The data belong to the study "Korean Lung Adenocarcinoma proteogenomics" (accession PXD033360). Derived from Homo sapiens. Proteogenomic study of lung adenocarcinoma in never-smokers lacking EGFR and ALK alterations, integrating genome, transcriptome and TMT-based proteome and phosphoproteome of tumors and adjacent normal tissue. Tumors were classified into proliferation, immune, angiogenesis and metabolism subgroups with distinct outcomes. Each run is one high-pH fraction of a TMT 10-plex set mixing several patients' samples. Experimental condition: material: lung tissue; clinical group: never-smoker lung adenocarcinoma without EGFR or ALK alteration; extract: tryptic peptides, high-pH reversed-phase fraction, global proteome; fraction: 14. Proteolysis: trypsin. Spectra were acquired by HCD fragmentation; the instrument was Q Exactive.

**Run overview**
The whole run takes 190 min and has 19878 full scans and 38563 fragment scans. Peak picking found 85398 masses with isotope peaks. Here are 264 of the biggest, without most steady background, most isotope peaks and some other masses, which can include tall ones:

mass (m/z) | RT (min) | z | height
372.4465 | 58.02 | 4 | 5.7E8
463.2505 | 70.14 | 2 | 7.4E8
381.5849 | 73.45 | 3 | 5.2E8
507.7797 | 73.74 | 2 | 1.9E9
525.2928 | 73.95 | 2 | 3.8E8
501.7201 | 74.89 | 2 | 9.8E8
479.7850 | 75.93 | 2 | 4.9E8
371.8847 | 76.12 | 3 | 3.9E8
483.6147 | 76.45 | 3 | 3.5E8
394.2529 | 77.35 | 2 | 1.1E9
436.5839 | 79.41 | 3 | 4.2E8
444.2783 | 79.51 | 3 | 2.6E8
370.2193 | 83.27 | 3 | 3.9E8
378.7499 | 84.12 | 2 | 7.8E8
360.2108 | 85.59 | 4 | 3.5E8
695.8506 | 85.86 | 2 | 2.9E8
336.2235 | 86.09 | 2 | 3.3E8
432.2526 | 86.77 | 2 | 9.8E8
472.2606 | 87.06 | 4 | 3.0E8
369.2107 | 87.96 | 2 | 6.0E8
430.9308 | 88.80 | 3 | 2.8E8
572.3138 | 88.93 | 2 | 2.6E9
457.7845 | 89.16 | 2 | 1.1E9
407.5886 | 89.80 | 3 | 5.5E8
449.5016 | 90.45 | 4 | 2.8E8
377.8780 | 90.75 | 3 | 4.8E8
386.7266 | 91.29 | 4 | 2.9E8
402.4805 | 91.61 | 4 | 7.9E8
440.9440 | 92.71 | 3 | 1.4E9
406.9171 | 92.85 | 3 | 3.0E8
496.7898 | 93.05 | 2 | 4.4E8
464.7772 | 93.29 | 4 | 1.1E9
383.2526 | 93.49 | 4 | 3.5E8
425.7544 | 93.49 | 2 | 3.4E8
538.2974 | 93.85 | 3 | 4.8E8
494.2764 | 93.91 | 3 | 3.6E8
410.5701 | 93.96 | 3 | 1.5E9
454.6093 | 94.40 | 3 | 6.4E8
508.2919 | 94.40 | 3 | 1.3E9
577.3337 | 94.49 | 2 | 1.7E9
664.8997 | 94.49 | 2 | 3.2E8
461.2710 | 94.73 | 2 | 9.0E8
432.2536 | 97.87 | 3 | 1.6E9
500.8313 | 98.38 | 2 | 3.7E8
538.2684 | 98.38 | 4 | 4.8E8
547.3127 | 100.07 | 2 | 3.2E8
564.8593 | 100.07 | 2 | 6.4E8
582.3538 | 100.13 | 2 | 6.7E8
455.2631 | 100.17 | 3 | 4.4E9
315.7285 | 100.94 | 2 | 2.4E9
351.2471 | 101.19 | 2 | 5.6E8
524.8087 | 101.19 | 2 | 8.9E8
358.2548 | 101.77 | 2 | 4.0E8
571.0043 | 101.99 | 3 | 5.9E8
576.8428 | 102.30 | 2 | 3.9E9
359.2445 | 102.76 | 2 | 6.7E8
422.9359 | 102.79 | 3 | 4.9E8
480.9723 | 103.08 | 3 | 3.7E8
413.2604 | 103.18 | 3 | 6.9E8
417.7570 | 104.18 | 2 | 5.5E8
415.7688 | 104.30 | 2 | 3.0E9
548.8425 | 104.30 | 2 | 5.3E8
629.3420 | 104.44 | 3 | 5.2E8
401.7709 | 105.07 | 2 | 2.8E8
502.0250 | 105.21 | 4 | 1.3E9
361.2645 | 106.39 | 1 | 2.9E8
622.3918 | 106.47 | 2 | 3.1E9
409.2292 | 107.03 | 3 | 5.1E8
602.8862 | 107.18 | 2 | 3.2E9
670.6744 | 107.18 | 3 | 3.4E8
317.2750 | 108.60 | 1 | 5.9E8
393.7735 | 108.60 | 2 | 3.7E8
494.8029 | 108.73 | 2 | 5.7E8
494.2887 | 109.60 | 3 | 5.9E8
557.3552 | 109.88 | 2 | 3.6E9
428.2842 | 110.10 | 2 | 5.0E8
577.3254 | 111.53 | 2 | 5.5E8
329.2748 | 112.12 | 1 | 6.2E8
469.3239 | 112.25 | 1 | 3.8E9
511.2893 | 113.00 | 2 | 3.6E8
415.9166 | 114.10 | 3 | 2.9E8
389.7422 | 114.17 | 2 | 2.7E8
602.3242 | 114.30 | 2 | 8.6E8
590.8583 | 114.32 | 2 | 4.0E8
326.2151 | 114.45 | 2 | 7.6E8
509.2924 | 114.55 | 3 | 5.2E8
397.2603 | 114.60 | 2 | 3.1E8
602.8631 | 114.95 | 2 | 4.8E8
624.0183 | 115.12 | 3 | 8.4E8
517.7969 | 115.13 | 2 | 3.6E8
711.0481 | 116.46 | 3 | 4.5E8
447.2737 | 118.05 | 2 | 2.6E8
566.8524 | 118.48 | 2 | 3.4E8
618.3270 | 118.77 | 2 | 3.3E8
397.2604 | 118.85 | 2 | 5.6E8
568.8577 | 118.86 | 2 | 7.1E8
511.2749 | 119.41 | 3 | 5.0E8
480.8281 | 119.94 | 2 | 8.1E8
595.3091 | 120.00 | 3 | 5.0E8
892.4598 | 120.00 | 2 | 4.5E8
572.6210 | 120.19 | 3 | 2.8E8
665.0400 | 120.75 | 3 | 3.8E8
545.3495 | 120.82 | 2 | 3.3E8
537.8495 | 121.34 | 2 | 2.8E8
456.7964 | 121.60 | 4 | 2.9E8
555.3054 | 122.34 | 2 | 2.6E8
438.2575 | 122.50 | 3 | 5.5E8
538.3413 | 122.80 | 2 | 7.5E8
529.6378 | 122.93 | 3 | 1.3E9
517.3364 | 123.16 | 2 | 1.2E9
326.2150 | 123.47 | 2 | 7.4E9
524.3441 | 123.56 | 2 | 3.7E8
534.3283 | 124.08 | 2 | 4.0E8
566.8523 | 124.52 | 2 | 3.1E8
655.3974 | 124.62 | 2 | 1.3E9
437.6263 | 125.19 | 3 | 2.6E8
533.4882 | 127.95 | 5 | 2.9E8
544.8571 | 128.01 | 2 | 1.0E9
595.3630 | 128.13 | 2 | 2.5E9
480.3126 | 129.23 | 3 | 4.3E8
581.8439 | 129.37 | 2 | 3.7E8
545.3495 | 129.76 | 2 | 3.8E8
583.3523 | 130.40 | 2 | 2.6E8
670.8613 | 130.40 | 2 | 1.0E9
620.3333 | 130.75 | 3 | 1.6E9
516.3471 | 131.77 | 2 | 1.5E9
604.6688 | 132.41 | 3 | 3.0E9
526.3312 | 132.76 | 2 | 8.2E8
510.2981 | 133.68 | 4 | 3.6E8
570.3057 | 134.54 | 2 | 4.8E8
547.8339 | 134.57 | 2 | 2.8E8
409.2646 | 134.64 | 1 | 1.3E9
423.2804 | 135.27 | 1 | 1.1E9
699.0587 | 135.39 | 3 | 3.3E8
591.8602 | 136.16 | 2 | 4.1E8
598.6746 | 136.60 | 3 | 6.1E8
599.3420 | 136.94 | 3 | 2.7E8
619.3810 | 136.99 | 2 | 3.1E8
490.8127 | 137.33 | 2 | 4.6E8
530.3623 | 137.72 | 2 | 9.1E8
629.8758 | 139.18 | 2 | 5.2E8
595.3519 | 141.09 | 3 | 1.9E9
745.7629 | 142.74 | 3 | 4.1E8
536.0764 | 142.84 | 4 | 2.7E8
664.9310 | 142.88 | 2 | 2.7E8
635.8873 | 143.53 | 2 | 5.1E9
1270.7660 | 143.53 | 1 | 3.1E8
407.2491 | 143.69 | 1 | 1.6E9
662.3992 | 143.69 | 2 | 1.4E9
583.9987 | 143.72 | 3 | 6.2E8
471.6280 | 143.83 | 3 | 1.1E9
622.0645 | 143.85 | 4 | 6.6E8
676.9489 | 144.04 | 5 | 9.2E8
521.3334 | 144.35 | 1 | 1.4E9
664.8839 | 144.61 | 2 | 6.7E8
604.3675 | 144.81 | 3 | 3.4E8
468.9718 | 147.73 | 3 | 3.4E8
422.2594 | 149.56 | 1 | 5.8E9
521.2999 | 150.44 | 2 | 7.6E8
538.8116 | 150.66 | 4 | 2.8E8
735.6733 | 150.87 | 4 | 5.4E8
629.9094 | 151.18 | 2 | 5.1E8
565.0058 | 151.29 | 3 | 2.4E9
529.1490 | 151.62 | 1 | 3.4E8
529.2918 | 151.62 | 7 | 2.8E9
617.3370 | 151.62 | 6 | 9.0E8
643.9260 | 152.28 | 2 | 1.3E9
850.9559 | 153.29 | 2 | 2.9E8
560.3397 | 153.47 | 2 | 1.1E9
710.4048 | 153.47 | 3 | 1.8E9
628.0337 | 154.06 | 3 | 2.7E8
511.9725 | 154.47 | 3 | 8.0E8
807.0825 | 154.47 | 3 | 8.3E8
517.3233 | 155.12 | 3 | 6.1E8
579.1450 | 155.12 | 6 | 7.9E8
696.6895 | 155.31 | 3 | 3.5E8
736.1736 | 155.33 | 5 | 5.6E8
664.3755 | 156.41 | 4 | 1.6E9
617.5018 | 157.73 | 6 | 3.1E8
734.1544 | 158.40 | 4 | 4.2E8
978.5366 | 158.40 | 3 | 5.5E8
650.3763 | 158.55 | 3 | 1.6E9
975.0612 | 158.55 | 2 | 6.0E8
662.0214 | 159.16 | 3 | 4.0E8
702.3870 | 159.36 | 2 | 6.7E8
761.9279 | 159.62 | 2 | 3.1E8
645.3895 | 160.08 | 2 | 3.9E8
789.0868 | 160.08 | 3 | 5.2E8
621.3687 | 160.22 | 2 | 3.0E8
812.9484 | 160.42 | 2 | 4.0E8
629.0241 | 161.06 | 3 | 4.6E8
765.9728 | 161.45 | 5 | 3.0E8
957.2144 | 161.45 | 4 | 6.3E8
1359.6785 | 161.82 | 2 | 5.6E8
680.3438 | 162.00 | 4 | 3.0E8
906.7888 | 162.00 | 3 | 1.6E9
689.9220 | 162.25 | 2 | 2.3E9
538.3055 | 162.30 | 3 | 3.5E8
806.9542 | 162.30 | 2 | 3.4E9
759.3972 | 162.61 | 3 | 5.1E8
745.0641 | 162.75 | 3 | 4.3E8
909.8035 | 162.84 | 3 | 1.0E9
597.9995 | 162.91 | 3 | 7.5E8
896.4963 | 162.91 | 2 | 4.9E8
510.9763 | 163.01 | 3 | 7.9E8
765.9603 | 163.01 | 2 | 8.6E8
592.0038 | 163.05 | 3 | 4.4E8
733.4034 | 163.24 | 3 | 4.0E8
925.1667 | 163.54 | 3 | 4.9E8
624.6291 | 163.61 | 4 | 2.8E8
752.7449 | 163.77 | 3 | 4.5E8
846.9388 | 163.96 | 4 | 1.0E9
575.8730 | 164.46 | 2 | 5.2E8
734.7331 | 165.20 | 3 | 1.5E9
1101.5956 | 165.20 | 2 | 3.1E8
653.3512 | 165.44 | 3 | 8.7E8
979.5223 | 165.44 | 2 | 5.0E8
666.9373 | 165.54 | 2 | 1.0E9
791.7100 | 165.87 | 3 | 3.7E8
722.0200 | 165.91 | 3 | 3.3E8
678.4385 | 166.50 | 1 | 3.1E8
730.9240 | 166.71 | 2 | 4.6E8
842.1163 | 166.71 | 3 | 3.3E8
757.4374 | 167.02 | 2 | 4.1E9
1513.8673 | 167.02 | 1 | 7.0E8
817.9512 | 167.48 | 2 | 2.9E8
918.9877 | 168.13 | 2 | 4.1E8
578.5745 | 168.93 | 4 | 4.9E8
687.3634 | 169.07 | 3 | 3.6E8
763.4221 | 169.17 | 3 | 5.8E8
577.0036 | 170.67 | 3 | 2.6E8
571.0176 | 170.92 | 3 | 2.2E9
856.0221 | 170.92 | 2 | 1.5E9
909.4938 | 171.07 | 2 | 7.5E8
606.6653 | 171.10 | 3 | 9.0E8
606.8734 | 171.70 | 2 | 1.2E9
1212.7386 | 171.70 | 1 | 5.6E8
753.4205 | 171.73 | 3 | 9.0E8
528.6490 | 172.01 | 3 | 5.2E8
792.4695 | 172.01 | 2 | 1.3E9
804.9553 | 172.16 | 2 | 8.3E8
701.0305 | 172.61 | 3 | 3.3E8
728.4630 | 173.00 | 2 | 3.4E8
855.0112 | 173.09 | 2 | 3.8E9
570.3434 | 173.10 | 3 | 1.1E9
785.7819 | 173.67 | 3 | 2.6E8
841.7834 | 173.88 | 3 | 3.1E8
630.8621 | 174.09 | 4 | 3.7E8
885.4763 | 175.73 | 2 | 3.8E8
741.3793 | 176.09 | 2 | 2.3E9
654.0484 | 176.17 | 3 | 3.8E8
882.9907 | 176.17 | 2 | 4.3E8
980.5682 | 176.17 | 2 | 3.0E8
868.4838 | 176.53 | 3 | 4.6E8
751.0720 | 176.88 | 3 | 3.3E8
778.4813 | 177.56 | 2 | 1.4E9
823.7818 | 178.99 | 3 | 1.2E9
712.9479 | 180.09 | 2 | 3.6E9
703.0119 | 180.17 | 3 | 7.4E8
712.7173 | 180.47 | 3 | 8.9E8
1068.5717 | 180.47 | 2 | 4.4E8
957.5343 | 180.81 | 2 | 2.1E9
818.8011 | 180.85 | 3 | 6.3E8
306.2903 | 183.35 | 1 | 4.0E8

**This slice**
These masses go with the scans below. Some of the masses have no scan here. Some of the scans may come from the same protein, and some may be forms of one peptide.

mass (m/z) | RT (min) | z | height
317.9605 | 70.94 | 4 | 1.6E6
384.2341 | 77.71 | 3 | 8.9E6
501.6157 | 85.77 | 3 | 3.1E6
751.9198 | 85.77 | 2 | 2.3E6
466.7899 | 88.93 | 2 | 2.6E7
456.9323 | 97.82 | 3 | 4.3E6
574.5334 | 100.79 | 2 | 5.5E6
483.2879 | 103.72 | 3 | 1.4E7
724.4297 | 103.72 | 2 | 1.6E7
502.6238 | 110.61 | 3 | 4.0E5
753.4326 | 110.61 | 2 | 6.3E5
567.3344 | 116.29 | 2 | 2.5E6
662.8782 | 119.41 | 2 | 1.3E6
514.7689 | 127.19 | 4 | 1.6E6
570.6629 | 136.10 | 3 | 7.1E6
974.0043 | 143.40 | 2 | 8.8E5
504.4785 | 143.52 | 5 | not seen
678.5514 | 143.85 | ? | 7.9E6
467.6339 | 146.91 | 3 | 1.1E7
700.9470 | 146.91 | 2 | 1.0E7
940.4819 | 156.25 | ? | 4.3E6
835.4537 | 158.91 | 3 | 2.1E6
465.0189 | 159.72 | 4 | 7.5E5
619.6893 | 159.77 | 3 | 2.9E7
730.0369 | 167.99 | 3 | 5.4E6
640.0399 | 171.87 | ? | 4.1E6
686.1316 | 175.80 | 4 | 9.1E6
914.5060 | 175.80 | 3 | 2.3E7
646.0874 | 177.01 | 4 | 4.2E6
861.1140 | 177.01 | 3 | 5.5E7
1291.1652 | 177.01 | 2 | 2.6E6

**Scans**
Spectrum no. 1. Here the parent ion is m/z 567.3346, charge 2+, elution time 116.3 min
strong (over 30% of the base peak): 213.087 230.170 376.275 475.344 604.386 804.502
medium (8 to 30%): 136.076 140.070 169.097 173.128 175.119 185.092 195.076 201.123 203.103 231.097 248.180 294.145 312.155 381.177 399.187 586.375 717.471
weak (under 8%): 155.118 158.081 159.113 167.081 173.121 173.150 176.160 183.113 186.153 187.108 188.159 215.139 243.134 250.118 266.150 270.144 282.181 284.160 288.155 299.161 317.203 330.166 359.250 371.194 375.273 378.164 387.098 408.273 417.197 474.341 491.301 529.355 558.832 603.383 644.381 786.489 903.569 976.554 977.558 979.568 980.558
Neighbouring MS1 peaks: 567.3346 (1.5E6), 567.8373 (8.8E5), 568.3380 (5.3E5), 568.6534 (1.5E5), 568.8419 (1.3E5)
Peaks accounted for:
m/z 376.28: y1 +K(tmt)
m/z 475.34: y2 +V
m/z 604.39: y3 +E
m/z 717.47: y4 +I
m/z 804.50: y5 +S
m/z 903.57: y6 +V
m/z 231.10: b2 +ET
m/z 330.17: b3 +V
m/z 417.20: b4 +S
m/z 359.25: y1-NH3
m/z 586.38: y3-H2O
m/z 786.49: y5-H2O
m/z 213.09: b2-H2O
m/z 312.16: b3-H2O
m/z 399.19: b4-H2O
m/z 203.10: a2
m/z 159.11: int(VS-CO)
m/z 169.10: int(VS-H2O)
m/z 173.13: int(TV-CO)
m/z 183.11: int(TV-H2O)
m/z 187.11: int(VS)
m/z 201.12: int(TV)
m/z 215.14: int(IE-CO)
m/z 243.13: int(IE)
m/z 270.14: int(TVS-H2O)
m/z 288.16: int(TVS)
m/z 230.17: tag ion
First choice: ETVSIEVK(tmt) 99%
Protein: Methyl-CpG-binding protein 2 (MECP2, P51608)

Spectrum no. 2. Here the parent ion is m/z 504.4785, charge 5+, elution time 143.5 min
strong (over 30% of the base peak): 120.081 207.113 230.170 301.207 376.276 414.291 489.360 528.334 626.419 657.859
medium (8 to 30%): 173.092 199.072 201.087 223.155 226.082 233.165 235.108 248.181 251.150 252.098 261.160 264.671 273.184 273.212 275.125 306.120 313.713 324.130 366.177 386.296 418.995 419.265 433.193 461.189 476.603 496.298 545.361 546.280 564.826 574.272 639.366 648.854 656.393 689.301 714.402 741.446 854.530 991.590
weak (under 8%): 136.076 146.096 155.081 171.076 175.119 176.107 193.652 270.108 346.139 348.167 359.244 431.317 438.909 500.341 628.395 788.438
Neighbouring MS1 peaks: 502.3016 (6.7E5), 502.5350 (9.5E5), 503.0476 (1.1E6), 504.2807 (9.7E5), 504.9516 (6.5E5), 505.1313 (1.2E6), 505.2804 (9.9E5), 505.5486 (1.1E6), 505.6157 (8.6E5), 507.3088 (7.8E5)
Peaks accounted for:
m/z 376.28: y1 +K(tmt)
m/z 489.36: y2 +L
m/z 626.42: y3 +H
m/z 313.71: y3++
m/z 741.45: y4 +D
m/z 854.53: y5 +L
m/z 991.59: y6 +H
m/z 496.30: y6++
m/z 564.83: y7++ +H
m/z 657.86: y9++ +GE
m/z 438.91: y9+++
m/z 714.40: y10++ +I
m/z 476.60: y10+++
m/z 301.21: b1 +(tmt)-A
m/z 414.29: b2 +L
m/z 528.33: b3 +N
m/z 656.39: b4 +Q
m/z 648.85: y9-H2O++
m/z 639.37: b4-NH3
m/z 273.21: a1
m/z 386.30: a2
m/z 500.34: a3
m/z 628.40: a4
m/z 173.09: int(AE-CO)
m/z 201.09: int(AE)
m/z 207.11: int(SF-CO)
m/z 223.16: int(HL-CO)
m/z 233.17: int(FI-CO)
m/z 235.11: int(SF)
m/z 251.15: int(HL)
m/z 261.16: int(FI)
m/z 275.13: int(HH)
m/z 306.12: int(GEH-H2O)
m/z 324.13: int(GEH)
m/z 366.18: int(HLD)
m/z 461.19: int(GEHH)
m/z 120.08: immonium F
m/z 230.17: tag ion
First choice: (tmt)-ALNQAESFIGEHHLDHLK(tmt) with an M+1 precursor 99%
Protein: Intron Large complex component GCFC2 (GCFC2, P16383)

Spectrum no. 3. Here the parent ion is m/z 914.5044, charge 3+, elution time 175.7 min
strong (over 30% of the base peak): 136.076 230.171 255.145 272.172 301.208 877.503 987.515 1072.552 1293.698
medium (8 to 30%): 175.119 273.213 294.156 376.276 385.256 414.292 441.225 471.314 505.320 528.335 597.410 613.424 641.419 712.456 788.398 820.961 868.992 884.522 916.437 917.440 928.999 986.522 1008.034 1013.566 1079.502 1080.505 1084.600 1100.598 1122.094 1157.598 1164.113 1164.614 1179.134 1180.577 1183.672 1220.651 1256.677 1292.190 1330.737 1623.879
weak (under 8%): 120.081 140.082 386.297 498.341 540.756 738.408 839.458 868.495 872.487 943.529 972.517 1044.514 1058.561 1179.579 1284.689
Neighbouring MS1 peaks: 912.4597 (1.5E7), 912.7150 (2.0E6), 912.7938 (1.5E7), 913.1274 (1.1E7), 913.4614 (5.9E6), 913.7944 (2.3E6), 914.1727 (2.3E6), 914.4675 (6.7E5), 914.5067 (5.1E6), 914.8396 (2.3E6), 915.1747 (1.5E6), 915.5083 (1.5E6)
Peaks accounted for:
m/z 175.12: y1 +R
m/z 272.17: y2 +P
m/z 385.26: y3 +L
m/z 498.34: y4 +L
m/z 597.41: y5 +V
m/z 884.52: y8 +SAE
m/z 1013.57: y9 +E
m/z 1084.60: y10 +A
m/z 1183.67: y11 +V
m/z 1330.74: y12 +F
m/z 820.96: y15++ +PGR
m/z 877.50: y16++ +L
m/z 1164.11: y22++
m/z 1220.65: y23++ +L
m/z 301.21: b1 +(tmt)-A
m/z 414.29: b2 +L
m/z 471.31: b3 +G
m/z 528.34: b4 +G
m/z 641.42: b5 +L
m/z 712.46: b6 +A
m/z 872.49: b7 +C(cam)
m/z 987.52: b8 +D
m/z 1100.60: b9 +L
m/z 929.00: b16++
m/z 972.52: b17++ +S
m/z 1008.03: b18++ +A
m/z 1072.55: b19++ +E
m/z 1122.09: b20++ +V
m/z 255.15: y2-NH3
m/z 1623.88: y15-NH3
m/z 868.50: y16-H2O++
m/z 868.99: y16-NH3++
m/z 273.21: a1
m/z 386.30: a2
m/z 613.42: a5
m/z 120.08: immonium F
m/z 230.17: tag ion
m/z 1164.61: y22++ M+1
First choice: (tmt)-ALGGLAC(cam)DLPGRFVAESAEVLLPR with an M+1 precursor 99%
Protein: Mesothelin (MSLN, Q13421)

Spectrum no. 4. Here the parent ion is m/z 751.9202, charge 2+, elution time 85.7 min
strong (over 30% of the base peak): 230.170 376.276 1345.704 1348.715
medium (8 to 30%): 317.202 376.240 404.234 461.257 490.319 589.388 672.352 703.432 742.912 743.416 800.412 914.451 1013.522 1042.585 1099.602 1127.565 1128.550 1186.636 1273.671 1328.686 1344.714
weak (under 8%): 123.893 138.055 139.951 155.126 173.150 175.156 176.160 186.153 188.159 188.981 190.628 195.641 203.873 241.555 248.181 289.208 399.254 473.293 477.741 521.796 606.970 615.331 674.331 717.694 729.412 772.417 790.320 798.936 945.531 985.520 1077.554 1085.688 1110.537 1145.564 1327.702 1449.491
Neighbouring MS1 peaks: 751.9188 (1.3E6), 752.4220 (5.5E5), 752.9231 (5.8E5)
Peaks accounted for:
m/z 376.28: y1 +K(tmt)
m/z 490.32: y2 +N
m/z 589.39: y3 +V
m/z 703.43: y4 +N
m/z 945.53: y7 +GGQ
m/z 1042.59: y8 +P
m/z 521.80: y8++
m/z 1099.60: y9 +G
m/z 1186.64: y10 +S
m/z 317.20: b1 +(tmt)-S
m/z 404.23: b2 +S
m/z 461.26: b3 +G
m/z 615.33: b5 +PG
m/z 672.35: b6 +G
m/z 800.41: b7 +Q
m/z 914.45: b8 +N
m/z 1013.52: b9 +V
m/z 1127.57: b10 +N
m/z 473.29: y2-NH3
m/z 1110.54: b10-NH3
m/z 289.21: a1
m/z 376.24: a2
m/z 772.42: a7
m/z 985.52: a9
m/z 742.91: prec-H2O++
m/z 230.17: tag ion
m/z 743.42: prec-H2O++ M+1
First choice: (tmt)-SSGPGGQNVNK(tmt) 99%
Protein: Large ribosomal subunit protein mL62 (MRPL58, Q14197)

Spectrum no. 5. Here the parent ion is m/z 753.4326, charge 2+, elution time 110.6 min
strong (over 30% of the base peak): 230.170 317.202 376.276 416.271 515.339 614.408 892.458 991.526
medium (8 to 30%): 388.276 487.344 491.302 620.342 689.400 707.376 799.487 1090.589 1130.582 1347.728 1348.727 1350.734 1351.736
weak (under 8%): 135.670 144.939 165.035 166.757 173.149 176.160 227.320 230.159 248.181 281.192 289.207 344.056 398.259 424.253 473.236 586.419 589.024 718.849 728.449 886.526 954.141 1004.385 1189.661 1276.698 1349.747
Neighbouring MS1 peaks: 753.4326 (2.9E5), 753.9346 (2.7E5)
Peaks accounted for:
m/z 376.28: y1 +K(tmt)
m/z 491.30: y2 +D
m/z 620.34: y3 +E
m/z 707.38: y4 +S
m/z 892.46: y7 +GGA
m/z 991.53: y8 +V
m/z 1090.59: y9 +V
m/z 1189.66: y10 +V
m/z 317.20: b1 +(tmt)-S
m/z 416.27: b2 +V
m/z 515.34: b3 +V
m/z 614.41: b4 +V
m/z 728.45: b6 +GG
m/z 799.49: b7 +A
m/z 886.53: b8 +S
m/z 1130.58: b10 +ED
m/z 398.26: b2-H2O
m/z 289.21: a1
m/z 388.28: a2
m/z 487.34: a3
m/z 230.17: tag ion
First choice: (tmt)-SVVVGGASEDK(tmt) 99%
Protein: Cadherin EGF LAG seven-pass G-type receptor 1 (CELSR1, Q9NYQ6)

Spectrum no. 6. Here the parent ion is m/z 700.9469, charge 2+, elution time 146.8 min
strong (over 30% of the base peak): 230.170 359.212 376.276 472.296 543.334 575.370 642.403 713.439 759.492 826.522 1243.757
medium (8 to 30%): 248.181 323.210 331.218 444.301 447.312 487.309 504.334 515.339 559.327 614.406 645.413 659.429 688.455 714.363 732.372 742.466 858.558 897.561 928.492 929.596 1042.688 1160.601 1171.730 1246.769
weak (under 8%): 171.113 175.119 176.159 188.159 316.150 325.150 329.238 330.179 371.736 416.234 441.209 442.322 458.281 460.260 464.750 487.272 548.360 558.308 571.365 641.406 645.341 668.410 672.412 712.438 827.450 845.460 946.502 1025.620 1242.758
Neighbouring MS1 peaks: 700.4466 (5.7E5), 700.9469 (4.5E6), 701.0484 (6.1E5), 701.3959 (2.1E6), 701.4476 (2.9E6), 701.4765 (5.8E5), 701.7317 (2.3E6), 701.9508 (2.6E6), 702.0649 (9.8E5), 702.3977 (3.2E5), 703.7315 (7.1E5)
Peaks accounted for:
m/z 376.28: y1 +K(tmt)
m/z 504.33: y2 +Q
m/z 575.37: y3 +A
m/z 688.46: y4 +L
m/z 759.49: y5 +A
m/z 858.56: y6 +V
m/z 929.60: y7 +A
m/z 1042.69: y8 +L
m/z 359.21: b1 +(tmt)-E
m/z 472.30: b2 +L
m/z 543.33: b3 +A
m/z 642.40: b4 +V
m/z 713.44: b5 +A
m/z 826.52: b6 +L
m/z 897.56: b7 +A
m/z 1025.62: b8 +Q
m/z 487.31: y2-NH3
m/z 742.47: y5-NH3
m/z 371.74: y5-NH3++
m/z 331.22: a1
m/z 444.30: a2
m/z 515.34: a3
m/z 614.41: a4
m/z 171.11: int(AV)
m/z 230.17: tag ion
First choice: (tmt)-ELAVALAQK(tmt) 99%
Protein: Mesothelin (MSLN, Q13421)

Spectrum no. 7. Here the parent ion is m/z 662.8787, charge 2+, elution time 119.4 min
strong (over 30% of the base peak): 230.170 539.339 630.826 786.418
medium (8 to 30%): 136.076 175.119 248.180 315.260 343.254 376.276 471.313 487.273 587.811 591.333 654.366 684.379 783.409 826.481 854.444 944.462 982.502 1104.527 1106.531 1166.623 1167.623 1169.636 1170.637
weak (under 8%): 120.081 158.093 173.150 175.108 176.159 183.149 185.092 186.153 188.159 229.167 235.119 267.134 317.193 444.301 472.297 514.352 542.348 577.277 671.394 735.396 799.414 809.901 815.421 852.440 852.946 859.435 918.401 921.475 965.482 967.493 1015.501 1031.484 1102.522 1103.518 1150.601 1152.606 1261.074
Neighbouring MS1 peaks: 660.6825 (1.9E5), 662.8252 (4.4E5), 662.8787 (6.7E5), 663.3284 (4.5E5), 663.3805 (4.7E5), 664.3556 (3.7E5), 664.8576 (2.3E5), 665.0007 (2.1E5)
Peaks accounted for:
m/z 376.28: y1 +K(tmt)
m/z 539.34: y2 +Y
m/z 654.37: y3 +D
m/z 783.41: y4 +E
m/z 854.44: y5 +A
m/z 982.50: y6 +Q
m/z 343.25: b1 +(tmt)-L
m/z 471.31: b2 +Q
m/z 542.35: b3 +A
m/z 671.39: b4 +E
m/z 786.42: b5 +D
m/z 965.48: y6-NH3
m/z 315.26: a1
m/z 514.35: a3
m/z 136.08: immonium Y
m/z 230.17: tag ion
First choice: (tmt)-LQAEDYK(tmt) 99%
Protein: Sphingomyelin phosphodiesterase 4 (SMPD4, Q9NXE4)

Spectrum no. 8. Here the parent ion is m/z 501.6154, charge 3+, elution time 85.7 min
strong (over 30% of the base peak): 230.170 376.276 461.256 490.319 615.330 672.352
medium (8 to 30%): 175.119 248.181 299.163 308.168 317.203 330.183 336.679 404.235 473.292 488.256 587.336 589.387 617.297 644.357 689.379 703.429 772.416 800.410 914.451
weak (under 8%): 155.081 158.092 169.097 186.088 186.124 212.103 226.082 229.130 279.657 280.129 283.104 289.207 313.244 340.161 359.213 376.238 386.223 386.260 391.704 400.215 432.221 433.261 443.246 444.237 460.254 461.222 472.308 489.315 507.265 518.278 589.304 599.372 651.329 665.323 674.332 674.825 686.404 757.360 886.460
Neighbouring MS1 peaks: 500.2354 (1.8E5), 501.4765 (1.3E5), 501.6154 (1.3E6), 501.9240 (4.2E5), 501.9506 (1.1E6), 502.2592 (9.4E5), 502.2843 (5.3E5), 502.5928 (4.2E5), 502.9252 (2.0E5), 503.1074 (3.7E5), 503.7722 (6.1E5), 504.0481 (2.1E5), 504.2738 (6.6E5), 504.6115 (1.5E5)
The same neutral mass as scan 4, in a different charge state and at about the same time. The peaks in common include scan 4's b5, b6, b7, b8, y1, y2, y3 and y4.
Peaks accounted for:
m/z 376.28: y1 +K(tmt)
m/z 490.32: y2 +N
m/z 589.39: y3 +V
m/z 703.43: y4 +N
m/z 317.20: b1 +(tmt)-S
m/z 404.24: b2 +S
m/z 461.26: b3 +G
m/z 615.33: b5 +PG
m/z 672.35: b6 +G
m/z 800.41: b7 +Q
m/z 914.45: b8 +N
m/z 472.31: y2-H2O
m/z 473.29: y2-NH3
m/z 686.40: y4-NH3
m/z 386.22: b2-H2O
m/z 443.25: b3-H2O
m/z 289.21: a1
m/z 376.24: a2
m/z 433.26: a3
m/z 587.34: a5
m/z 644.36: a6
m/z 772.42: a7
m/z 886.46: a8
m/z 155.08: int(GP)
m/z 158.09: int(GQ-CO)
m/z 186.09: int(GQ)
m/z 212.10: int(GPG)
m/z 340.16: int(PGGQ)
m/z 230.17: tag ion
First choice: (tmt)-SSGPGGQNVNK(tmt) 99%
Protein: Large ribosomal subunit protein mL62 (MRPL58, Q14197)

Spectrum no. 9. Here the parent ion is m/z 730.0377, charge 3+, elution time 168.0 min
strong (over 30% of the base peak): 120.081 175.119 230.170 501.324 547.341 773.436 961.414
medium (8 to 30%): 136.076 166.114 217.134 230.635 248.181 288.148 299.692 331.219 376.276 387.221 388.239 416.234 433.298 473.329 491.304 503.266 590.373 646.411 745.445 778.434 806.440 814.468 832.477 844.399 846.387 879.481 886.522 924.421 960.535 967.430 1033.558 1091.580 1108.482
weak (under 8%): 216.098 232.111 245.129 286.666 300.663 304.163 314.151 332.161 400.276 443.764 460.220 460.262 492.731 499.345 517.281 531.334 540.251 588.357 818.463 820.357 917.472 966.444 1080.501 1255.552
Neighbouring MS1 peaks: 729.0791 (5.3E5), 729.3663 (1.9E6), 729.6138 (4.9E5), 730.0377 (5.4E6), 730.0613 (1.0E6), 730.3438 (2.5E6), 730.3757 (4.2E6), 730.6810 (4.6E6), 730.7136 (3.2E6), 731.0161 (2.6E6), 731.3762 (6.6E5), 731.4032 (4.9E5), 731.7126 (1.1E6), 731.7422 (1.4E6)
Peaks accounted for:
m/z 175.12: y1 +R
m/z 166.11: y2++ +R
m/z 460.26: y3 +E
m/z 230.64: y3++
m/z 288.15: y4++ +D
m/z 492.73: y7++ +FFD
m/z 844.40: y13++
m/z 331.22: b1 +(tmt)-T
m/z 388.24: b2 +G
m/z 501.32: b3 +I
m/z 745.45: b5 +PF
m/z 832.48: b6 +S
m/z 960.54: b7 +Q
m/z 1091.58: b8 +M
m/z 820.36: y6-NH3
m/z 966.44: y7-H2O
m/z 967.43: y7-NH3
m/z 814.47: b6-H2O
m/z 473.33: a3
m/z 216.10: int(SQ)
m/z 217.13: int(PF-CO)
m/z 245.13: int(PF)
m/z 314.15: int(PFS-H2O)
m/z 332.16: int(PFS)
m/z 460.22: int(PFSQ)
m/z 120.08: immonium F
m/z 230.17: tag ion
First choice: (tmt)-TGIPFSQMIFFDDERR 99%
Protein: Magnesium-dependent phosphatase 1 (MDP1, Q86V88)

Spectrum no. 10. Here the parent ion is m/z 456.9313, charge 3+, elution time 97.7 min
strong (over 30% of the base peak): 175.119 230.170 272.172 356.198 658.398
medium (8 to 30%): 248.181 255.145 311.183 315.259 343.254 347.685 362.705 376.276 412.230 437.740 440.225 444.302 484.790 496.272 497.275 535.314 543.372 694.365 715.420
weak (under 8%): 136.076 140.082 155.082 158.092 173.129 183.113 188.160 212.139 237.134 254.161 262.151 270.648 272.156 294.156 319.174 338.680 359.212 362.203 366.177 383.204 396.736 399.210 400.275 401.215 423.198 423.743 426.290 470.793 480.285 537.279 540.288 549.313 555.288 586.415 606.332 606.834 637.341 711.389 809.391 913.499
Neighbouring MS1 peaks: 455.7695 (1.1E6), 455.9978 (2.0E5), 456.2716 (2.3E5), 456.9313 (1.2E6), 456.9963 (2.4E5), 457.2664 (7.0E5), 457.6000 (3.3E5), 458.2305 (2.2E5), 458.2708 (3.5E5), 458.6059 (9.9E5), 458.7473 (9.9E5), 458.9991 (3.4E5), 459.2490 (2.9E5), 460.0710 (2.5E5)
Peaks accounted for:
m/z 175.12: y1 +R
m/z 272.17: y2 +P
m/z 401.22: y3 +E
m/z 711.39: y6 +GPR
m/z 356.20: y6++
m/z 343.25: b1 +(tmt)-I
m/z 444.30: b2 +T
m/z 543.37: b3 +V
m/z 658.40: b4 +D
m/z 715.42: b5 +G
m/z 484.79: b7++ +PR
m/z 549.31: b8++ +E
m/z 158.09: y1-NH3
m/z 254.16: y2-H2O
m/z 255.15: y2-NH3
m/z 383.20: y3-H2O
m/z 540.29: y4-NH3
m/z 270.65: y4-NH3++
m/z 637.34: y5-NH3
m/z 319.17: y5-NH3++
m/z 694.37: y6-NH3
m/z 347.69: y6-NH3++
m/z 809.39: y7-NH3
m/z 426.29: b2-H2O
m/z 315.26: a1
m/z 155.08: int(GP)
m/z 311.18: int(GPR)
m/z 440.23: int(GPRE)
m/z 230.17: tag ion
First choice: (tmt)-ITVDGPREPR 99%
Protein: Runt-related transcription factor 1 (RUNX1, Q01196)

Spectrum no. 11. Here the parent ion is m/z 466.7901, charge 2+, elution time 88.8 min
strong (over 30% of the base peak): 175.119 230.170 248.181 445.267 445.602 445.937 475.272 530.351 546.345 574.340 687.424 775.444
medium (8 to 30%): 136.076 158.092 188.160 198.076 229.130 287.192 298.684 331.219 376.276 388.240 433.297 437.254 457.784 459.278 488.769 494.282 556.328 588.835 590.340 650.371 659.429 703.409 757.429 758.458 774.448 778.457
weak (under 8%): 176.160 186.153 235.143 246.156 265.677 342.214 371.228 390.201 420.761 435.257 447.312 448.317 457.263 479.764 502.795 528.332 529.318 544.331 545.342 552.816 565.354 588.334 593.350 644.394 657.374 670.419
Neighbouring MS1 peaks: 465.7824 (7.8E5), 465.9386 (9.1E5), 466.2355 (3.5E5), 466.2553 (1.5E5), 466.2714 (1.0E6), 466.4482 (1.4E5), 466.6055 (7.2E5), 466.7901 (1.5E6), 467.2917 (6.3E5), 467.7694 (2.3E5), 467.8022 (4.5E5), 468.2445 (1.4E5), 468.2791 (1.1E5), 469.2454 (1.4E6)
Peaks accounted for:
m/z 175.12: y1 +R
m/z 246.16: y2 +A
m/z 545.34: y5 +SVI
m/z 287.19: b1 +(tmt)-G
m/z 388.24: b2 +T
m/z 475.27: b3 +S
m/z 574.34: b4 +V
m/z 687.42: b5 +I
m/z 758.46: b6 +A
m/z 158.09: y1-NH3
m/z 229.13: y2-NH3
m/z 342.21: y3-NH3
m/z 457.26: b3-H2O
m/z 556.33: b4-H2O
m/z 546.35: a4
m/z 659.43: a5
m/z 457.78: prec-H2O++
m/z 371.23: int(SVIA)
m/z 230.17: tag ion
First choice: (tmt)-GTSVIAR 80%
Protein: Polypeptide N-acetylgalactosaminyltransferase 6 (GALNT6, Q8NCL4), if the peptide is right

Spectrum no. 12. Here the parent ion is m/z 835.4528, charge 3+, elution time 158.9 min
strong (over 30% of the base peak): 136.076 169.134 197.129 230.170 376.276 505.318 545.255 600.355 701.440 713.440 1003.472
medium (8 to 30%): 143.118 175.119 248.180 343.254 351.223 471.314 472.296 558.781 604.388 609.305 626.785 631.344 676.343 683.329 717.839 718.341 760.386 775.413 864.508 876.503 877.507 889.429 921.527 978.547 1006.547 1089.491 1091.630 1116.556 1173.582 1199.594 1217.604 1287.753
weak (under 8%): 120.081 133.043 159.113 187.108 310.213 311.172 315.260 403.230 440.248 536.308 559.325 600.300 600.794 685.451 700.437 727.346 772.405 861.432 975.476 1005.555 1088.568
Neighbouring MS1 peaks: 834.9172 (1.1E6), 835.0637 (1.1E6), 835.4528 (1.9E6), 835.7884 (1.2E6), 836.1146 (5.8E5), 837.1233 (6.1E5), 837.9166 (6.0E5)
Peaks accounted for:
m/z 376.28: y1 +K(tmt)
m/z 505.32: y2 +E
m/z 604.39: y3 +V
m/z 701.44: y4 +P
m/z 351.22: y4++
m/z 864.51: y5 +Y
m/z 921.53: y6 +G
m/z 978.55: y7 +G
m/z 1091.63: y8 +I
m/z 1287.75: y10 +PV
m/z 343.25: b1 +(tmt)-I
m/z 471.31: b2 +Q
m/z 631.34: b3 +C(cam)
m/z 760.39: b4 +E
m/z 889.43: b5 +E
m/z 1003.47: b6 +N
m/z 1116.56: b7 +L
m/z 1217.60: b8 +T
m/z 1199.59: b8-H2O
m/z 315.26: a1
m/z 861.43: a5
m/z 975.48: a6
m/z 1088.57: a7
m/z 169.13: int(PV-CO)
m/z 197.13: int(PV)
m/z 310.21: int(PVI)
m/z 133.04: immonium C(cam)
m/z 136.08: immonium Y
m/z 230.17: tag ion
First choice: (tmt)-IQC(cam)EENLTPVIGGYPVEK(tmt) 99%
Protein: Cartilage-associated protein (CRTAP, O75718)

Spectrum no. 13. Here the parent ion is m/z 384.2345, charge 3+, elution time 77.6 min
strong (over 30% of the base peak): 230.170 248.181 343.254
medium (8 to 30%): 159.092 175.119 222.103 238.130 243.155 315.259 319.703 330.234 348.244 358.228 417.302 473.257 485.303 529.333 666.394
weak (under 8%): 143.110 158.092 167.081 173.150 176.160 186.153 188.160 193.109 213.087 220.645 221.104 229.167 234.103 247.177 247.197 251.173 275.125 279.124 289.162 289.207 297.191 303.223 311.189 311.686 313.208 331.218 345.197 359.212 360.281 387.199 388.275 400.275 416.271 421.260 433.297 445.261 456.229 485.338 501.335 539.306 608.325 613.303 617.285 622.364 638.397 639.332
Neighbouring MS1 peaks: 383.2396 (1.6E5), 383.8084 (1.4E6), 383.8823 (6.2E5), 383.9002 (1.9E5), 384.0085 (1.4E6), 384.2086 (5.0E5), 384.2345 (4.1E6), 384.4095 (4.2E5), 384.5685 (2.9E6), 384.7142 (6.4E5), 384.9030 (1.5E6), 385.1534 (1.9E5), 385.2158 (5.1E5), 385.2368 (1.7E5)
Peaks accounted for: none
First choice: none found

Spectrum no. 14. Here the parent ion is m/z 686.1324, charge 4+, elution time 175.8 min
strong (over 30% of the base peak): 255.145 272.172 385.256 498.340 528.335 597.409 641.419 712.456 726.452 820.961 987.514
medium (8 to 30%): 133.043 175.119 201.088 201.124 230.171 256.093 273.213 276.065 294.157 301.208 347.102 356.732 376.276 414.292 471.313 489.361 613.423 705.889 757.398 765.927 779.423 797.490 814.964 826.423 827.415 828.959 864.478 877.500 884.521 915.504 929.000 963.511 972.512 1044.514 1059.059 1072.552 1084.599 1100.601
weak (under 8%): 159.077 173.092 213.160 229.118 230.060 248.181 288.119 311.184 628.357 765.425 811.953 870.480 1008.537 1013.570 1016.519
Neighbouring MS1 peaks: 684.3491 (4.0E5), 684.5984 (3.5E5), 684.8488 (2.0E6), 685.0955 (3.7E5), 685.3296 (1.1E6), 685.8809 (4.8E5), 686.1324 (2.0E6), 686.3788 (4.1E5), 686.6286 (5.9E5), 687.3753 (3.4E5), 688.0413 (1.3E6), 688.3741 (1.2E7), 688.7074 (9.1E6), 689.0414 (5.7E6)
Peaks accounted for:
m/z 175.12: y1 +R
m/z 272.17: y2 +P
m/z 385.26: y3 +L
m/z 498.34: y4 +L
m/z 597.41: y5 +V
m/z 726.45: y6 +E
m/z 797.49: y7 +A
m/z 884.52: y8 +S
m/z 1013.57: y9 +E
m/z 1084.60: y10 +A
m/z 820.96: y15++
m/z 877.50: y16++ +L
m/z 757.40: y21+++
m/z 301.21: b1 +(tmt)-A
m/z 414.29: b2 +L
m/z 471.31: b3 +G
m/z 528.34: b4 +G
m/z 641.42: b5 +L
m/z 712.46: b6 +A
m/z 987.51: b8 +C(cam)D
m/z 1100.60: b9 +L
m/z 705.89: b12++ +PGR
m/z 779.42: b13++ +F
m/z 828.96: b14++ +V
m/z 864.48: b15++ +A
m/z 929.00: b16++ +E
m/z 972.51: b17++ +S
m/z 1072.55: b19++ +AE
m/z 255.15: y2-NH3
m/z 811.95: y15-H2O++
m/z 963.51: b17-H2O++
m/z 273.21: a1
m/z 613.42: a5
m/z 159.08: int(SA)
m/z 173.09: int(AE-CO)
m/z 201.09: int(AE)
m/z 201.12: int(DL-CO)
m/z 213.16: int(VL)
m/z 229.12: int(DL)
m/z 276.07: int(C(cam)D)
m/z 288.12: int(AES)
m/z 311.18: int(PGR)
m/z 347.10: int(AC(cam)D)
m/z 628.36: int(PGRFVA)
m/z 133.04: immonium C(cam)
m/z 230.17: tag ion
First choice: (tmt)-ALGGLAC(cam)DLPGRFVAESAEVLLPR with an M+1 precursor 99%
Protein: Mesothelin (MSLN, Q13421)

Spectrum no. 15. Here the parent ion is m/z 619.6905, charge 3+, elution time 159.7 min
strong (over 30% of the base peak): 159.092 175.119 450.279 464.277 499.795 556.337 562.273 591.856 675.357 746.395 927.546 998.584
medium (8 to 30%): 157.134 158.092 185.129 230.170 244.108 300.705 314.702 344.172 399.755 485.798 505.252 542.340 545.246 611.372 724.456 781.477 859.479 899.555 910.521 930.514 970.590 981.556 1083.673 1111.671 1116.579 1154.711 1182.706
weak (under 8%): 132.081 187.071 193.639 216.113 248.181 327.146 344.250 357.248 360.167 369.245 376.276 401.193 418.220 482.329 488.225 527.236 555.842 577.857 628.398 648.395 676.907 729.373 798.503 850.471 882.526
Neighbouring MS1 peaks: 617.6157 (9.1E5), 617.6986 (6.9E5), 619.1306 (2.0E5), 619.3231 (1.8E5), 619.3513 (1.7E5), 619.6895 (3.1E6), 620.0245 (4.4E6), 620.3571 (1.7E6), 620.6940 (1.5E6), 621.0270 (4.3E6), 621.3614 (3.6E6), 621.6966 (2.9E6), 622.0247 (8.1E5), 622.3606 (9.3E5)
Peaks accounted for:
m/z 175.12: y1 +R
m/z 418.22: y3 +GW
m/z 505.25: y4 +S
m/z 562.27: y5 +G
m/z 675.36: y6 +L
m/z 746.40: y7 +A
m/z 859.48: y8 +L
m/z 930.51: y9 +A
m/z 1116.58: y11 +GE
m/z 193.64: b1++ +(tmt)-R
m/z 628.40: b3 +LE
m/z 314.70: b3++
m/z 798.50: b5 +LG
m/z 399.76: b5++
m/z 927.55: b6 +E
m/z 464.28: b6++
m/z 998.58: b7 +A
m/z 499.80: b7++
m/z 1111.67: b8 +L
m/z 556.34: b8++
m/z 1182.71: b9 +A
m/z 591.86: b9++
m/z 648.40: b10++ +L
m/z 676.91: b11++ +G
m/z 158.09: y1-NH3
m/z 344.17: y2-NH3
m/z 401.19: y3-NH3
m/z 488.23: y4-NH3
m/z 545.25: y5-NH3
m/z 729.37: y7-NH3
m/z 482.33: b2-NH3
m/z 611.37: b3-NH3
m/z 724.46: b4-NH3
m/z 781.48: b5-NH3
m/z 910.52: b6-NH3
m/z 981.56: b7-NH3
m/z 899.56: a6
m/z 970.59: a7
m/z 1083.67: a8
m/z 1154.71: a9
m/z 157.13: int(AL-CO)
m/z 185.13: int(AL)
m/z 187.07: int(GE)
m/z 216.11: int(GW-CO)
m/z 244.11: int(GW)
m/z 159.09: immonium W
m/z 230.17: tag ion
First choice: (tmt)-RLELGEALALGSGWR 99%
Protein: U8 snoRNA-decapping enzyme (NUDT16, Q96DE0)

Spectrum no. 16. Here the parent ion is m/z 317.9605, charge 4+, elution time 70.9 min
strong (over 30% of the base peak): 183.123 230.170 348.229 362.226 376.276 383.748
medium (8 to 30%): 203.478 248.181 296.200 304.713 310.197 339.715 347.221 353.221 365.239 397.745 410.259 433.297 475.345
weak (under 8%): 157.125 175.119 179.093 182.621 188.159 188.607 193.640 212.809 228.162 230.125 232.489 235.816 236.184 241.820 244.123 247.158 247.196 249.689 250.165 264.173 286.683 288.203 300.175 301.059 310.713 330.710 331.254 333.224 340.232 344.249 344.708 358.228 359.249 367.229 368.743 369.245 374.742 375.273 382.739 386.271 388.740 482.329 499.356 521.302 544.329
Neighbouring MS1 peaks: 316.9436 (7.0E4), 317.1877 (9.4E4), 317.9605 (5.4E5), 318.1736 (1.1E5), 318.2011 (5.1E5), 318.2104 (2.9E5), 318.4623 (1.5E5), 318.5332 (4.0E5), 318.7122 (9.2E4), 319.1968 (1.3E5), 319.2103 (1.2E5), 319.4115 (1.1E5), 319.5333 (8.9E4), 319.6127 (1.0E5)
Peaks accounted for:
m/z 376.28: y1 +K(tmt)
m/z 475.35: y2 +V
m/z 386.27: b1 +(tmt)-R
m/z 193.64: b1++
m/z 499.36: b2 +I
m/z 212.81: b3+++ +H
m/z 362.23: b4++ +S
m/z 241.82: b4+++
m/z 397.75: b5++ +A
m/z 359.25: y1-NH3
m/z 482.33: b2-NH3
m/z 310.20: b3-NH3++
m/z 353.22: b4-H2O++
m/z 388.74: b5-H2O++
m/z 230.17: tag ion
First choice: (tmt)-RIHSAVK(tmt) 98%
Protein: Large ribosomal subunit protein mL62 (MRPL58, Q14197)

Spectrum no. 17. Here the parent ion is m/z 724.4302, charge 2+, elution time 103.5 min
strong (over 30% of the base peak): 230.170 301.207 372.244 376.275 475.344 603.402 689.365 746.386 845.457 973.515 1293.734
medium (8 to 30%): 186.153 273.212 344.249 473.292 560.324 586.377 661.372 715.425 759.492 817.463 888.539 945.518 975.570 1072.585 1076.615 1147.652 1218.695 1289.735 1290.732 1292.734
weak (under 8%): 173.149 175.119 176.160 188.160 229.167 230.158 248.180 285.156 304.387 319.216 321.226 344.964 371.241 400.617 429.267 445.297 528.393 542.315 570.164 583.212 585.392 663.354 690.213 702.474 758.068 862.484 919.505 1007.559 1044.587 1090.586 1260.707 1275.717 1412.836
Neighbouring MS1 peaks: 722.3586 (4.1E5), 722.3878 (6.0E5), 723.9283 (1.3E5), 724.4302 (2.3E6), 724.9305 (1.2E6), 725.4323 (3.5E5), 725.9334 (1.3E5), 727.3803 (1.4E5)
Peaks accounted for:
m/z 376.28: y1 +K(tmt)
m/z 475.34: y2 +V
m/z 603.40: y3 +Q
m/z 702.47: y4 +V
m/z 759.49: y5 +G
m/z 888.54: y6 +E
m/z 975.57: y7 +S
m/z 1076.62: y8 +T
m/z 1147.65: y9 +A
m/z 301.21: b1 +(tmt)-A
m/z 372.24: b2 +A
m/z 473.29: b3 +T
m/z 560.32: b4 +S
m/z 689.37: b5 +E
m/z 746.39: b6 +G
m/z 845.46: b7 +V
m/z 973.52: b8 +Q
m/z 1072.59: b9 +V
m/z 585.39: y3-H2O
m/z 586.38: y3-NH3
m/z 542.32: b4-H2O
m/z 273.21: a1
m/z 344.25: a2
m/z 445.30: a3
m/z 661.37: a5
m/z 817.46: a7
m/z 945.52: a8
m/z 1044.59: a9
m/z 715.43: prec-H2O++
m/z 285.16: int(GVQ)
m/z 230.17: tag ion
First choice: (tmt)-AATSEGVQVK(tmt) 99%
Protein: Methyl-CpG-binding protein 2 (MECP2, P51608)

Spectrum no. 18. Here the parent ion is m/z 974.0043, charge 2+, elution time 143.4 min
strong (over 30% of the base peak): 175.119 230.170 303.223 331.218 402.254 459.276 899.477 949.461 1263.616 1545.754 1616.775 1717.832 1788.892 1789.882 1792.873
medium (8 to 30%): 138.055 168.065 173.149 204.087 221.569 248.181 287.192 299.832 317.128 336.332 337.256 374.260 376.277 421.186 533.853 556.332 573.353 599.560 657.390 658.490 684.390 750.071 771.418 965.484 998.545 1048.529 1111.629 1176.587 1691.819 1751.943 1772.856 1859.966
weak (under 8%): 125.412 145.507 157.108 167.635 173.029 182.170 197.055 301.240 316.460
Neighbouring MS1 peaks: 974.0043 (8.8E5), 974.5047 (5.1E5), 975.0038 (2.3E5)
Peaks accounted for:
m/z 175.12: y1 +R
m/z 421.19: y3 +MD
m/z 949.46: y8
m/z 1048.53: y9 +V
m/z 1176.59: y10 +Q
m/z 1263.62: y11 +S
m/z 1545.75: y14 +GPQ
m/z 1616.78: y15 +A
m/z 331.22: b1 +(tmt)-T
m/z 402.25: b2 +A
m/z 459.28: b3 +G
m/z 556.33: b4 +P
m/z 684.39: b5 +Q
m/z 771.42: b6 +S
m/z 899.48: b7 +Q
m/z 998.55: b8 +V
m/z 1111.63: b9 +L
m/z 157.11: y1-H2O
m/z 303.22: a1
m/z 374.26: a2
m/z 965.48: prec-NH3++
m/z 317.13: int(C(cam)GV)
m/z 230.17: tag ion
First choice: (tmt)-TAGPQSQVLC(cam)GVVMDR 99%
Protein: Alpha-adducin (ADD1, P35611)

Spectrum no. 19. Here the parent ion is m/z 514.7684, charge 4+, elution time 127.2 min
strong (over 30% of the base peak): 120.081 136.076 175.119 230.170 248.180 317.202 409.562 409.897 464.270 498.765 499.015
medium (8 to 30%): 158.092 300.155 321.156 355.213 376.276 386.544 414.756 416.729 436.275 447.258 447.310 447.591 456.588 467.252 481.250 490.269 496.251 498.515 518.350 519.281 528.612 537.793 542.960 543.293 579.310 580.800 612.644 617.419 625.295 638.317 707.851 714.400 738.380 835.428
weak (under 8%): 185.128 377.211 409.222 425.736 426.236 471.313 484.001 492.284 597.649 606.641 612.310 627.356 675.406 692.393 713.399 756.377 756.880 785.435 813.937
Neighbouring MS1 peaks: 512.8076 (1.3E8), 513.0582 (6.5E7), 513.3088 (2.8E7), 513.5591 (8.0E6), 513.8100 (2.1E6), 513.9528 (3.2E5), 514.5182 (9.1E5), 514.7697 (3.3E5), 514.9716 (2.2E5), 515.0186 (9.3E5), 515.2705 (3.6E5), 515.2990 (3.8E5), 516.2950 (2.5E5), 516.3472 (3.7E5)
Peaks accounted for:
m/z 175.12: y1 +R
m/z 409.22: y3 +AY
m/z 496.25: y4 +S
m/z 625.30: y5 +E
m/z 738.38: y6 +L
m/z 835.43: y7 +P
m/z 317.20: b1 +(tmt)-S
m/z 464.27: b2 +F
m/z 416.73: b5++ +PRD
m/z 481.25: b6++ +E
m/z 537.79: b7++ +L
m/z 158.09: y1-NH3
m/z 321.16: y2-NH3
m/z 436.28: a2
m/z 498.77: prec-CH4SO++++
m/z 120.08: immonium F
m/z 136.08: immonium Y
m/z 230.17: tag ion
m/z 499.02: prec-CH4SO++++ M+1
First choice: (tmt)-SFPRDELM(ox)PLESAYR 90%
Protein: Cartilage-associated protein (CRTAP, O75718)

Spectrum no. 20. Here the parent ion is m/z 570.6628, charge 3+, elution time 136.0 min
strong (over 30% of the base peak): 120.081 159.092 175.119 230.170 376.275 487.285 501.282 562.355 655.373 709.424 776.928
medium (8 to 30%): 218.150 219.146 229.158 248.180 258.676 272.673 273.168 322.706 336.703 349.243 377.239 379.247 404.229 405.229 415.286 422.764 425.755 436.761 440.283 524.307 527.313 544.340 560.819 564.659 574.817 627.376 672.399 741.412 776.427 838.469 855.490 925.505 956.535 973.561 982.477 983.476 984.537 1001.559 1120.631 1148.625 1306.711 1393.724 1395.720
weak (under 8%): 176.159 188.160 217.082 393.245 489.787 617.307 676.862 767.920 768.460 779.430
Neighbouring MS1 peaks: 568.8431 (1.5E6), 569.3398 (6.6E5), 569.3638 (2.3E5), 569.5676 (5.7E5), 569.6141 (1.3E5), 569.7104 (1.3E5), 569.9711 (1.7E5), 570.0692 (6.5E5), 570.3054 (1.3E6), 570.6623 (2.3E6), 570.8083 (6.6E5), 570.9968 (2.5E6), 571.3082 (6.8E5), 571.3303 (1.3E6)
Peaks accounted for:
m/z 376.28: y1 +K(tmt)
m/z 562.36: y2 +W
m/z 709.42: y3 +F
m/z 838.47: y4 +E
m/z 925.51: y5 +S
m/z 229.16: b2++ +(tmt)-AR
m/z 544.34: b3 +S
m/z 272.67: b3++
m/z 672.40: b4 +Q
m/z 336.70: b4++
m/z 393.25: b5++ +L
m/z 436.76: b6++ +S
m/z 1001.56: b7 +E
m/z 501.28: b7++
m/z 1148.63: b8 +F
m/z 574.82: b8++
m/z 273.17: y2-NH3++
m/z 440.28: b2-NH3
m/z 527.31: b3-NH3
m/z 655.37: b4-NH3
m/z 768.46: b5-NH3
m/z 855.49: b6-NH3
m/z 984.54: b7-NH3
m/z 973.56: a7
m/z 1120.63: a8
m/z 564.66: prec-H2O+++
m/z 217.08: int(SE)
m/z 120.08: immonium F
m/z 159.09: immonium W
m/z 230.17: tag ion
First choice: (tmt)-ARSQLSEFWK(tmt) 99%
Protein: Cathepsin E (CTSE, P14091)

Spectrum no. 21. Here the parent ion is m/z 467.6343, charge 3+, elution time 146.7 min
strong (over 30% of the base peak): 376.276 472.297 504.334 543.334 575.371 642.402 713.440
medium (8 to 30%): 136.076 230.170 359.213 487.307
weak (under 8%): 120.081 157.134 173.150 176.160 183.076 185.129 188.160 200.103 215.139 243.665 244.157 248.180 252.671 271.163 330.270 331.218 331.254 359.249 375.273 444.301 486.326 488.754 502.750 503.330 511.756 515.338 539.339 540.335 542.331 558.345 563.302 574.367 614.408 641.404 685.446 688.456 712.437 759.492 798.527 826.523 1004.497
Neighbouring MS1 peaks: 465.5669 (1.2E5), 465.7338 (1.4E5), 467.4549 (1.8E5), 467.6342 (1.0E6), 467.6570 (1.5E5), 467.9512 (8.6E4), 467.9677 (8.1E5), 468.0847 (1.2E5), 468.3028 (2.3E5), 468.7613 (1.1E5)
The same neutral mass as scan 6, in a different charge state and at about the same time. The peaks in common include that scan's b4, b5, b6, y1, y2, y3, y4 and y5.
Peaks accounted for:
m/z 376.28: y1 +K(tmt)
m/z 504.33: y2 +Q
m/z 252.67: y2++
m/z 575.37: y3 +A
m/z 688.46: y4 +L
m/z 759.49: y5 +A
m/z 359.21: b1 +(tmt)-E
m/z 472.30: b2 +L
m/z 543.33: b3 +A
m/z 642.40: b4 +V
m/z 713.44: b5 +A
m/z 826.52: b6 +L
m/z 359.25: y1-NH3
m/z 486.33: y2-H2O
m/z 487.31: y2-NH3
m/z 244.16: y2-NH3++
m/z 558.35: y3-NH3
m/z 331.22: a1
m/z 444.30: a2
m/z 515.34: a3
m/z 614.41: a4
m/z 685.45: a5
m/z 798.53: a6
m/z 157.13: int(LA-CO)
m/z 185.13: int(LA)
m/z 200.10: int(AQ)
m/z 230.17: tag ion
First choice: (tmt)-ELAVALAQK(tmt) 99%
Protein: Mesothelin (MSLN, Q13421)

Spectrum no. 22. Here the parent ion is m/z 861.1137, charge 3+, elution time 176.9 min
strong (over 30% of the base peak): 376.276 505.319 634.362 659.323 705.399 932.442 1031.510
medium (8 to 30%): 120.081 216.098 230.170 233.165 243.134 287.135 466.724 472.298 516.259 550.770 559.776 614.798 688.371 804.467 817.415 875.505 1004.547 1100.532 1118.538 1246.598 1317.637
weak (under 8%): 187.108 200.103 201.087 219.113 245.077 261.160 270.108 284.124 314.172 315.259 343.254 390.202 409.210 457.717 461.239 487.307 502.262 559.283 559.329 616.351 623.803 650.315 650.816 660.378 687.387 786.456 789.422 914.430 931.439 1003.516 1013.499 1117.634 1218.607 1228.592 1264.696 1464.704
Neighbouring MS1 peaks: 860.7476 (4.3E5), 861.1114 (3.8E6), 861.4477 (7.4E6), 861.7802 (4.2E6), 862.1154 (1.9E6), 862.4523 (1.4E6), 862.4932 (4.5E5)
Peaks accounted for:
m/z 376.28: y1 +K(tmt)
m/z 505.32: y2 +E
m/z 634.36: y3 +E
m/z 705.40: y4 +A
m/z 804.47: y5 +V
m/z 875.51: y6 +A
m/z 1004.55: y7 +E
m/z 1117.63: y8 +L
m/z 1264.70: y9 +F
m/z 343.25: b1 +(tmt)-L
m/z 472.30: b2 +E
m/z 559.33: b3 +S
m/z 688.37: b4 +E
m/z 817.42: b5 +E
m/z 932.44: b6 +D
m/z 1031.51: b7 +V
m/z 1118.54: b8 +S
m/z 1246.60: b9 +Q
m/z 1317.64: b10 +A
m/z 1464.70: b11 +F
m/z 487.31: y2-H2O
m/z 616.35: y3-H2O
m/z 687.39: y4-H2O
m/z 786.46: y5-H2O
m/z 914.43: b6-H2O
m/z 1013.50: b7-H2O
m/z 1100.53: b8-H2O
m/z 1228.59: b9-H2O
m/z 315.26: a1
m/z 660.38: a4
m/z 789.42: a5
m/z 1003.52: a7
m/z 1218.61: a9
m/z 187.11: int(VS)
m/z 200.10: int(QA)
m/z 201.09: int(EA)
m/z 216.10: int(SQ)
m/z 219.11: int(AF)
m/z 233.17: int(FL-CO)
m/z 243.13: int(LE)
m/z 245.08: int(ED)
m/z 261.16: int(FL)
m/z 287.14: int(SQA)
m/z 314.17: int(LEA)
m/z 390.20: int(FLE)
m/z 461.24: int(AFLE)
m/z 120.08: immonium F
m/z 230.17: tag ion
First choice: (tmt)-LESEEDVSQAFLEAVAEEK(tmt) 99%
Protein: Myosin light chain kinase, smooth muscle (MYLK, Q15746)

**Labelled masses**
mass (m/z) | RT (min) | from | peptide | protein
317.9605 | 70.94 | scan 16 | (tmt)-RIHSAVK(tmt) | MRPL58
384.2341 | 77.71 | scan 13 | unknown | -
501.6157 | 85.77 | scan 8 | (tmt)-SSGPGGQNVNK(tmt) | MRPL58
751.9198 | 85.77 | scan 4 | (tmt)-SSGPGGQNVNK(tmt) | MRPL58
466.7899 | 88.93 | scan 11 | (tmt)-GTSVIAR (uncertain) | GALNT6, if the peptide is right
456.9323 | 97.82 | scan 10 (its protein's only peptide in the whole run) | (tmt)-ITVDGPREPR | RUNX1 (rests on one peptide)
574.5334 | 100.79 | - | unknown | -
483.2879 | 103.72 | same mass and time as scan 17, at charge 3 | (tmt)-AATSEGVQVK(tmt) | MECP2
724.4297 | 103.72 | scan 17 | (tmt)-AATSEGVQVK(tmt) | MECP2
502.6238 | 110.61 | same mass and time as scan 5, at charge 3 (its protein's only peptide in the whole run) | (tmt)-SVVVGGASEDK(tmt) | CELSR1 (rests on one peptide)
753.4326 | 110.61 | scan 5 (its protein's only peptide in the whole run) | (tmt)-SVVVGGASEDK(tmt) | CELSR1 (rests on one peptide)
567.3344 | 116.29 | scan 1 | ETVSIEVK(tmt) | MECP2
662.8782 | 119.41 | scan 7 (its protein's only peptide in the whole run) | (tmt)-LQAEDYK(tmt) | SMPD4 (rests on one peptide)
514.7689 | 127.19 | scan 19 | (tmt)-SFPRDELM(ox)PLESAYR | CRTAP
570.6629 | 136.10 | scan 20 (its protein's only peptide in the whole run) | (tmt)-ARSQLSEFWK(tmt) | CTSE (rests on one peptide)
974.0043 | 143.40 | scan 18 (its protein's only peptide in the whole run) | (tmt)-TAGPQSQVLC(cam)GVVMDR | ADD1 (rests on one peptide)
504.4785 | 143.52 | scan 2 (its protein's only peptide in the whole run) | (tmt)-ALNQAESFIGEHHLDHLK(tmt) with an M+1 precursor | GCFC2 (rests on one peptide)
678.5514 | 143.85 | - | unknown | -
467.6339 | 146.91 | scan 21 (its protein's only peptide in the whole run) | (tmt)-ELAVALAQK(tmt) | MSLN (rests on one peptide)
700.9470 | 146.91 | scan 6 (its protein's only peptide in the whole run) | (tmt)-ELAVALAQK(tmt) | MSLN (rests on one peptide)
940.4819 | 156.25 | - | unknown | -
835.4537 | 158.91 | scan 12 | (tmt)-IQC(cam)EENLTPVIGGYPVEK(tmt) | CRTAP
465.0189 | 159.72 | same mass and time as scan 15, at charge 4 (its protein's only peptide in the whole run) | (tmt)-RLELGEALALGSGWR | NUDT16 (rests on one peptide)
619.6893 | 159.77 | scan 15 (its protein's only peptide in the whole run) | (tmt)-RLELGEALALGSGWR | NUDT16 (rests on one peptide)
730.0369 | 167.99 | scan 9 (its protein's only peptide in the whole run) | (tmt)-TGIPFSQMIFFDDERR | MDP1 (rests on one peptide)
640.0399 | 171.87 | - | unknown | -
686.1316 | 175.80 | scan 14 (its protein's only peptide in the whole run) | (tmt)-ALGGLAC(cam)DLPGRFVAESAEVLLPR with an M+1 precursor | MSLN (rests on one peptide)
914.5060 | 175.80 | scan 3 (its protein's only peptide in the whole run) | (tmt)-ALGGLAC(cam)DLPGRFVAESAEVLLPR with an M+1 precursor | MSLN (rests on one peptide)
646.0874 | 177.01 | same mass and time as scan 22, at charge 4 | (tmt)-LESEEDVSQAFLEAVAEEK(tmt) | MYLK
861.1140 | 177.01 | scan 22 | (tmt)-LESEEDVSQAFLEAVAEEK(tmt) | MYLK
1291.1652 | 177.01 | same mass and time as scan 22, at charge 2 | (tmt)-LESEEDVSQAFLEAVAEEK(tmt) | MYLK

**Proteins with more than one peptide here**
- Scans 1 and 17: 2 peptides of Methyl-CpG-binding protein 2 (MECP2, P51608). These scans cover residues 201-210 and 310-317 of its 486 residues.
- Scans 3, 6, 14 and 21: 2 peptides of Mesothelin (MSLN, Q13421). These scans cover residues 84-92 and 184-207 of its 630 residues.
- Scans 4, 8 and 16: 2 peptides of Large ribosomal subunit protein mL62 (MRPL58, Q14197). These scans cover residues 84-94 and 192-198 of its 206 residues.
- Scans 12 and 19: 2 peptides of Cartilage-associated protein (CRTAP, O75718). These scans cover residues 35-49 and 275-292 of its 401 residues.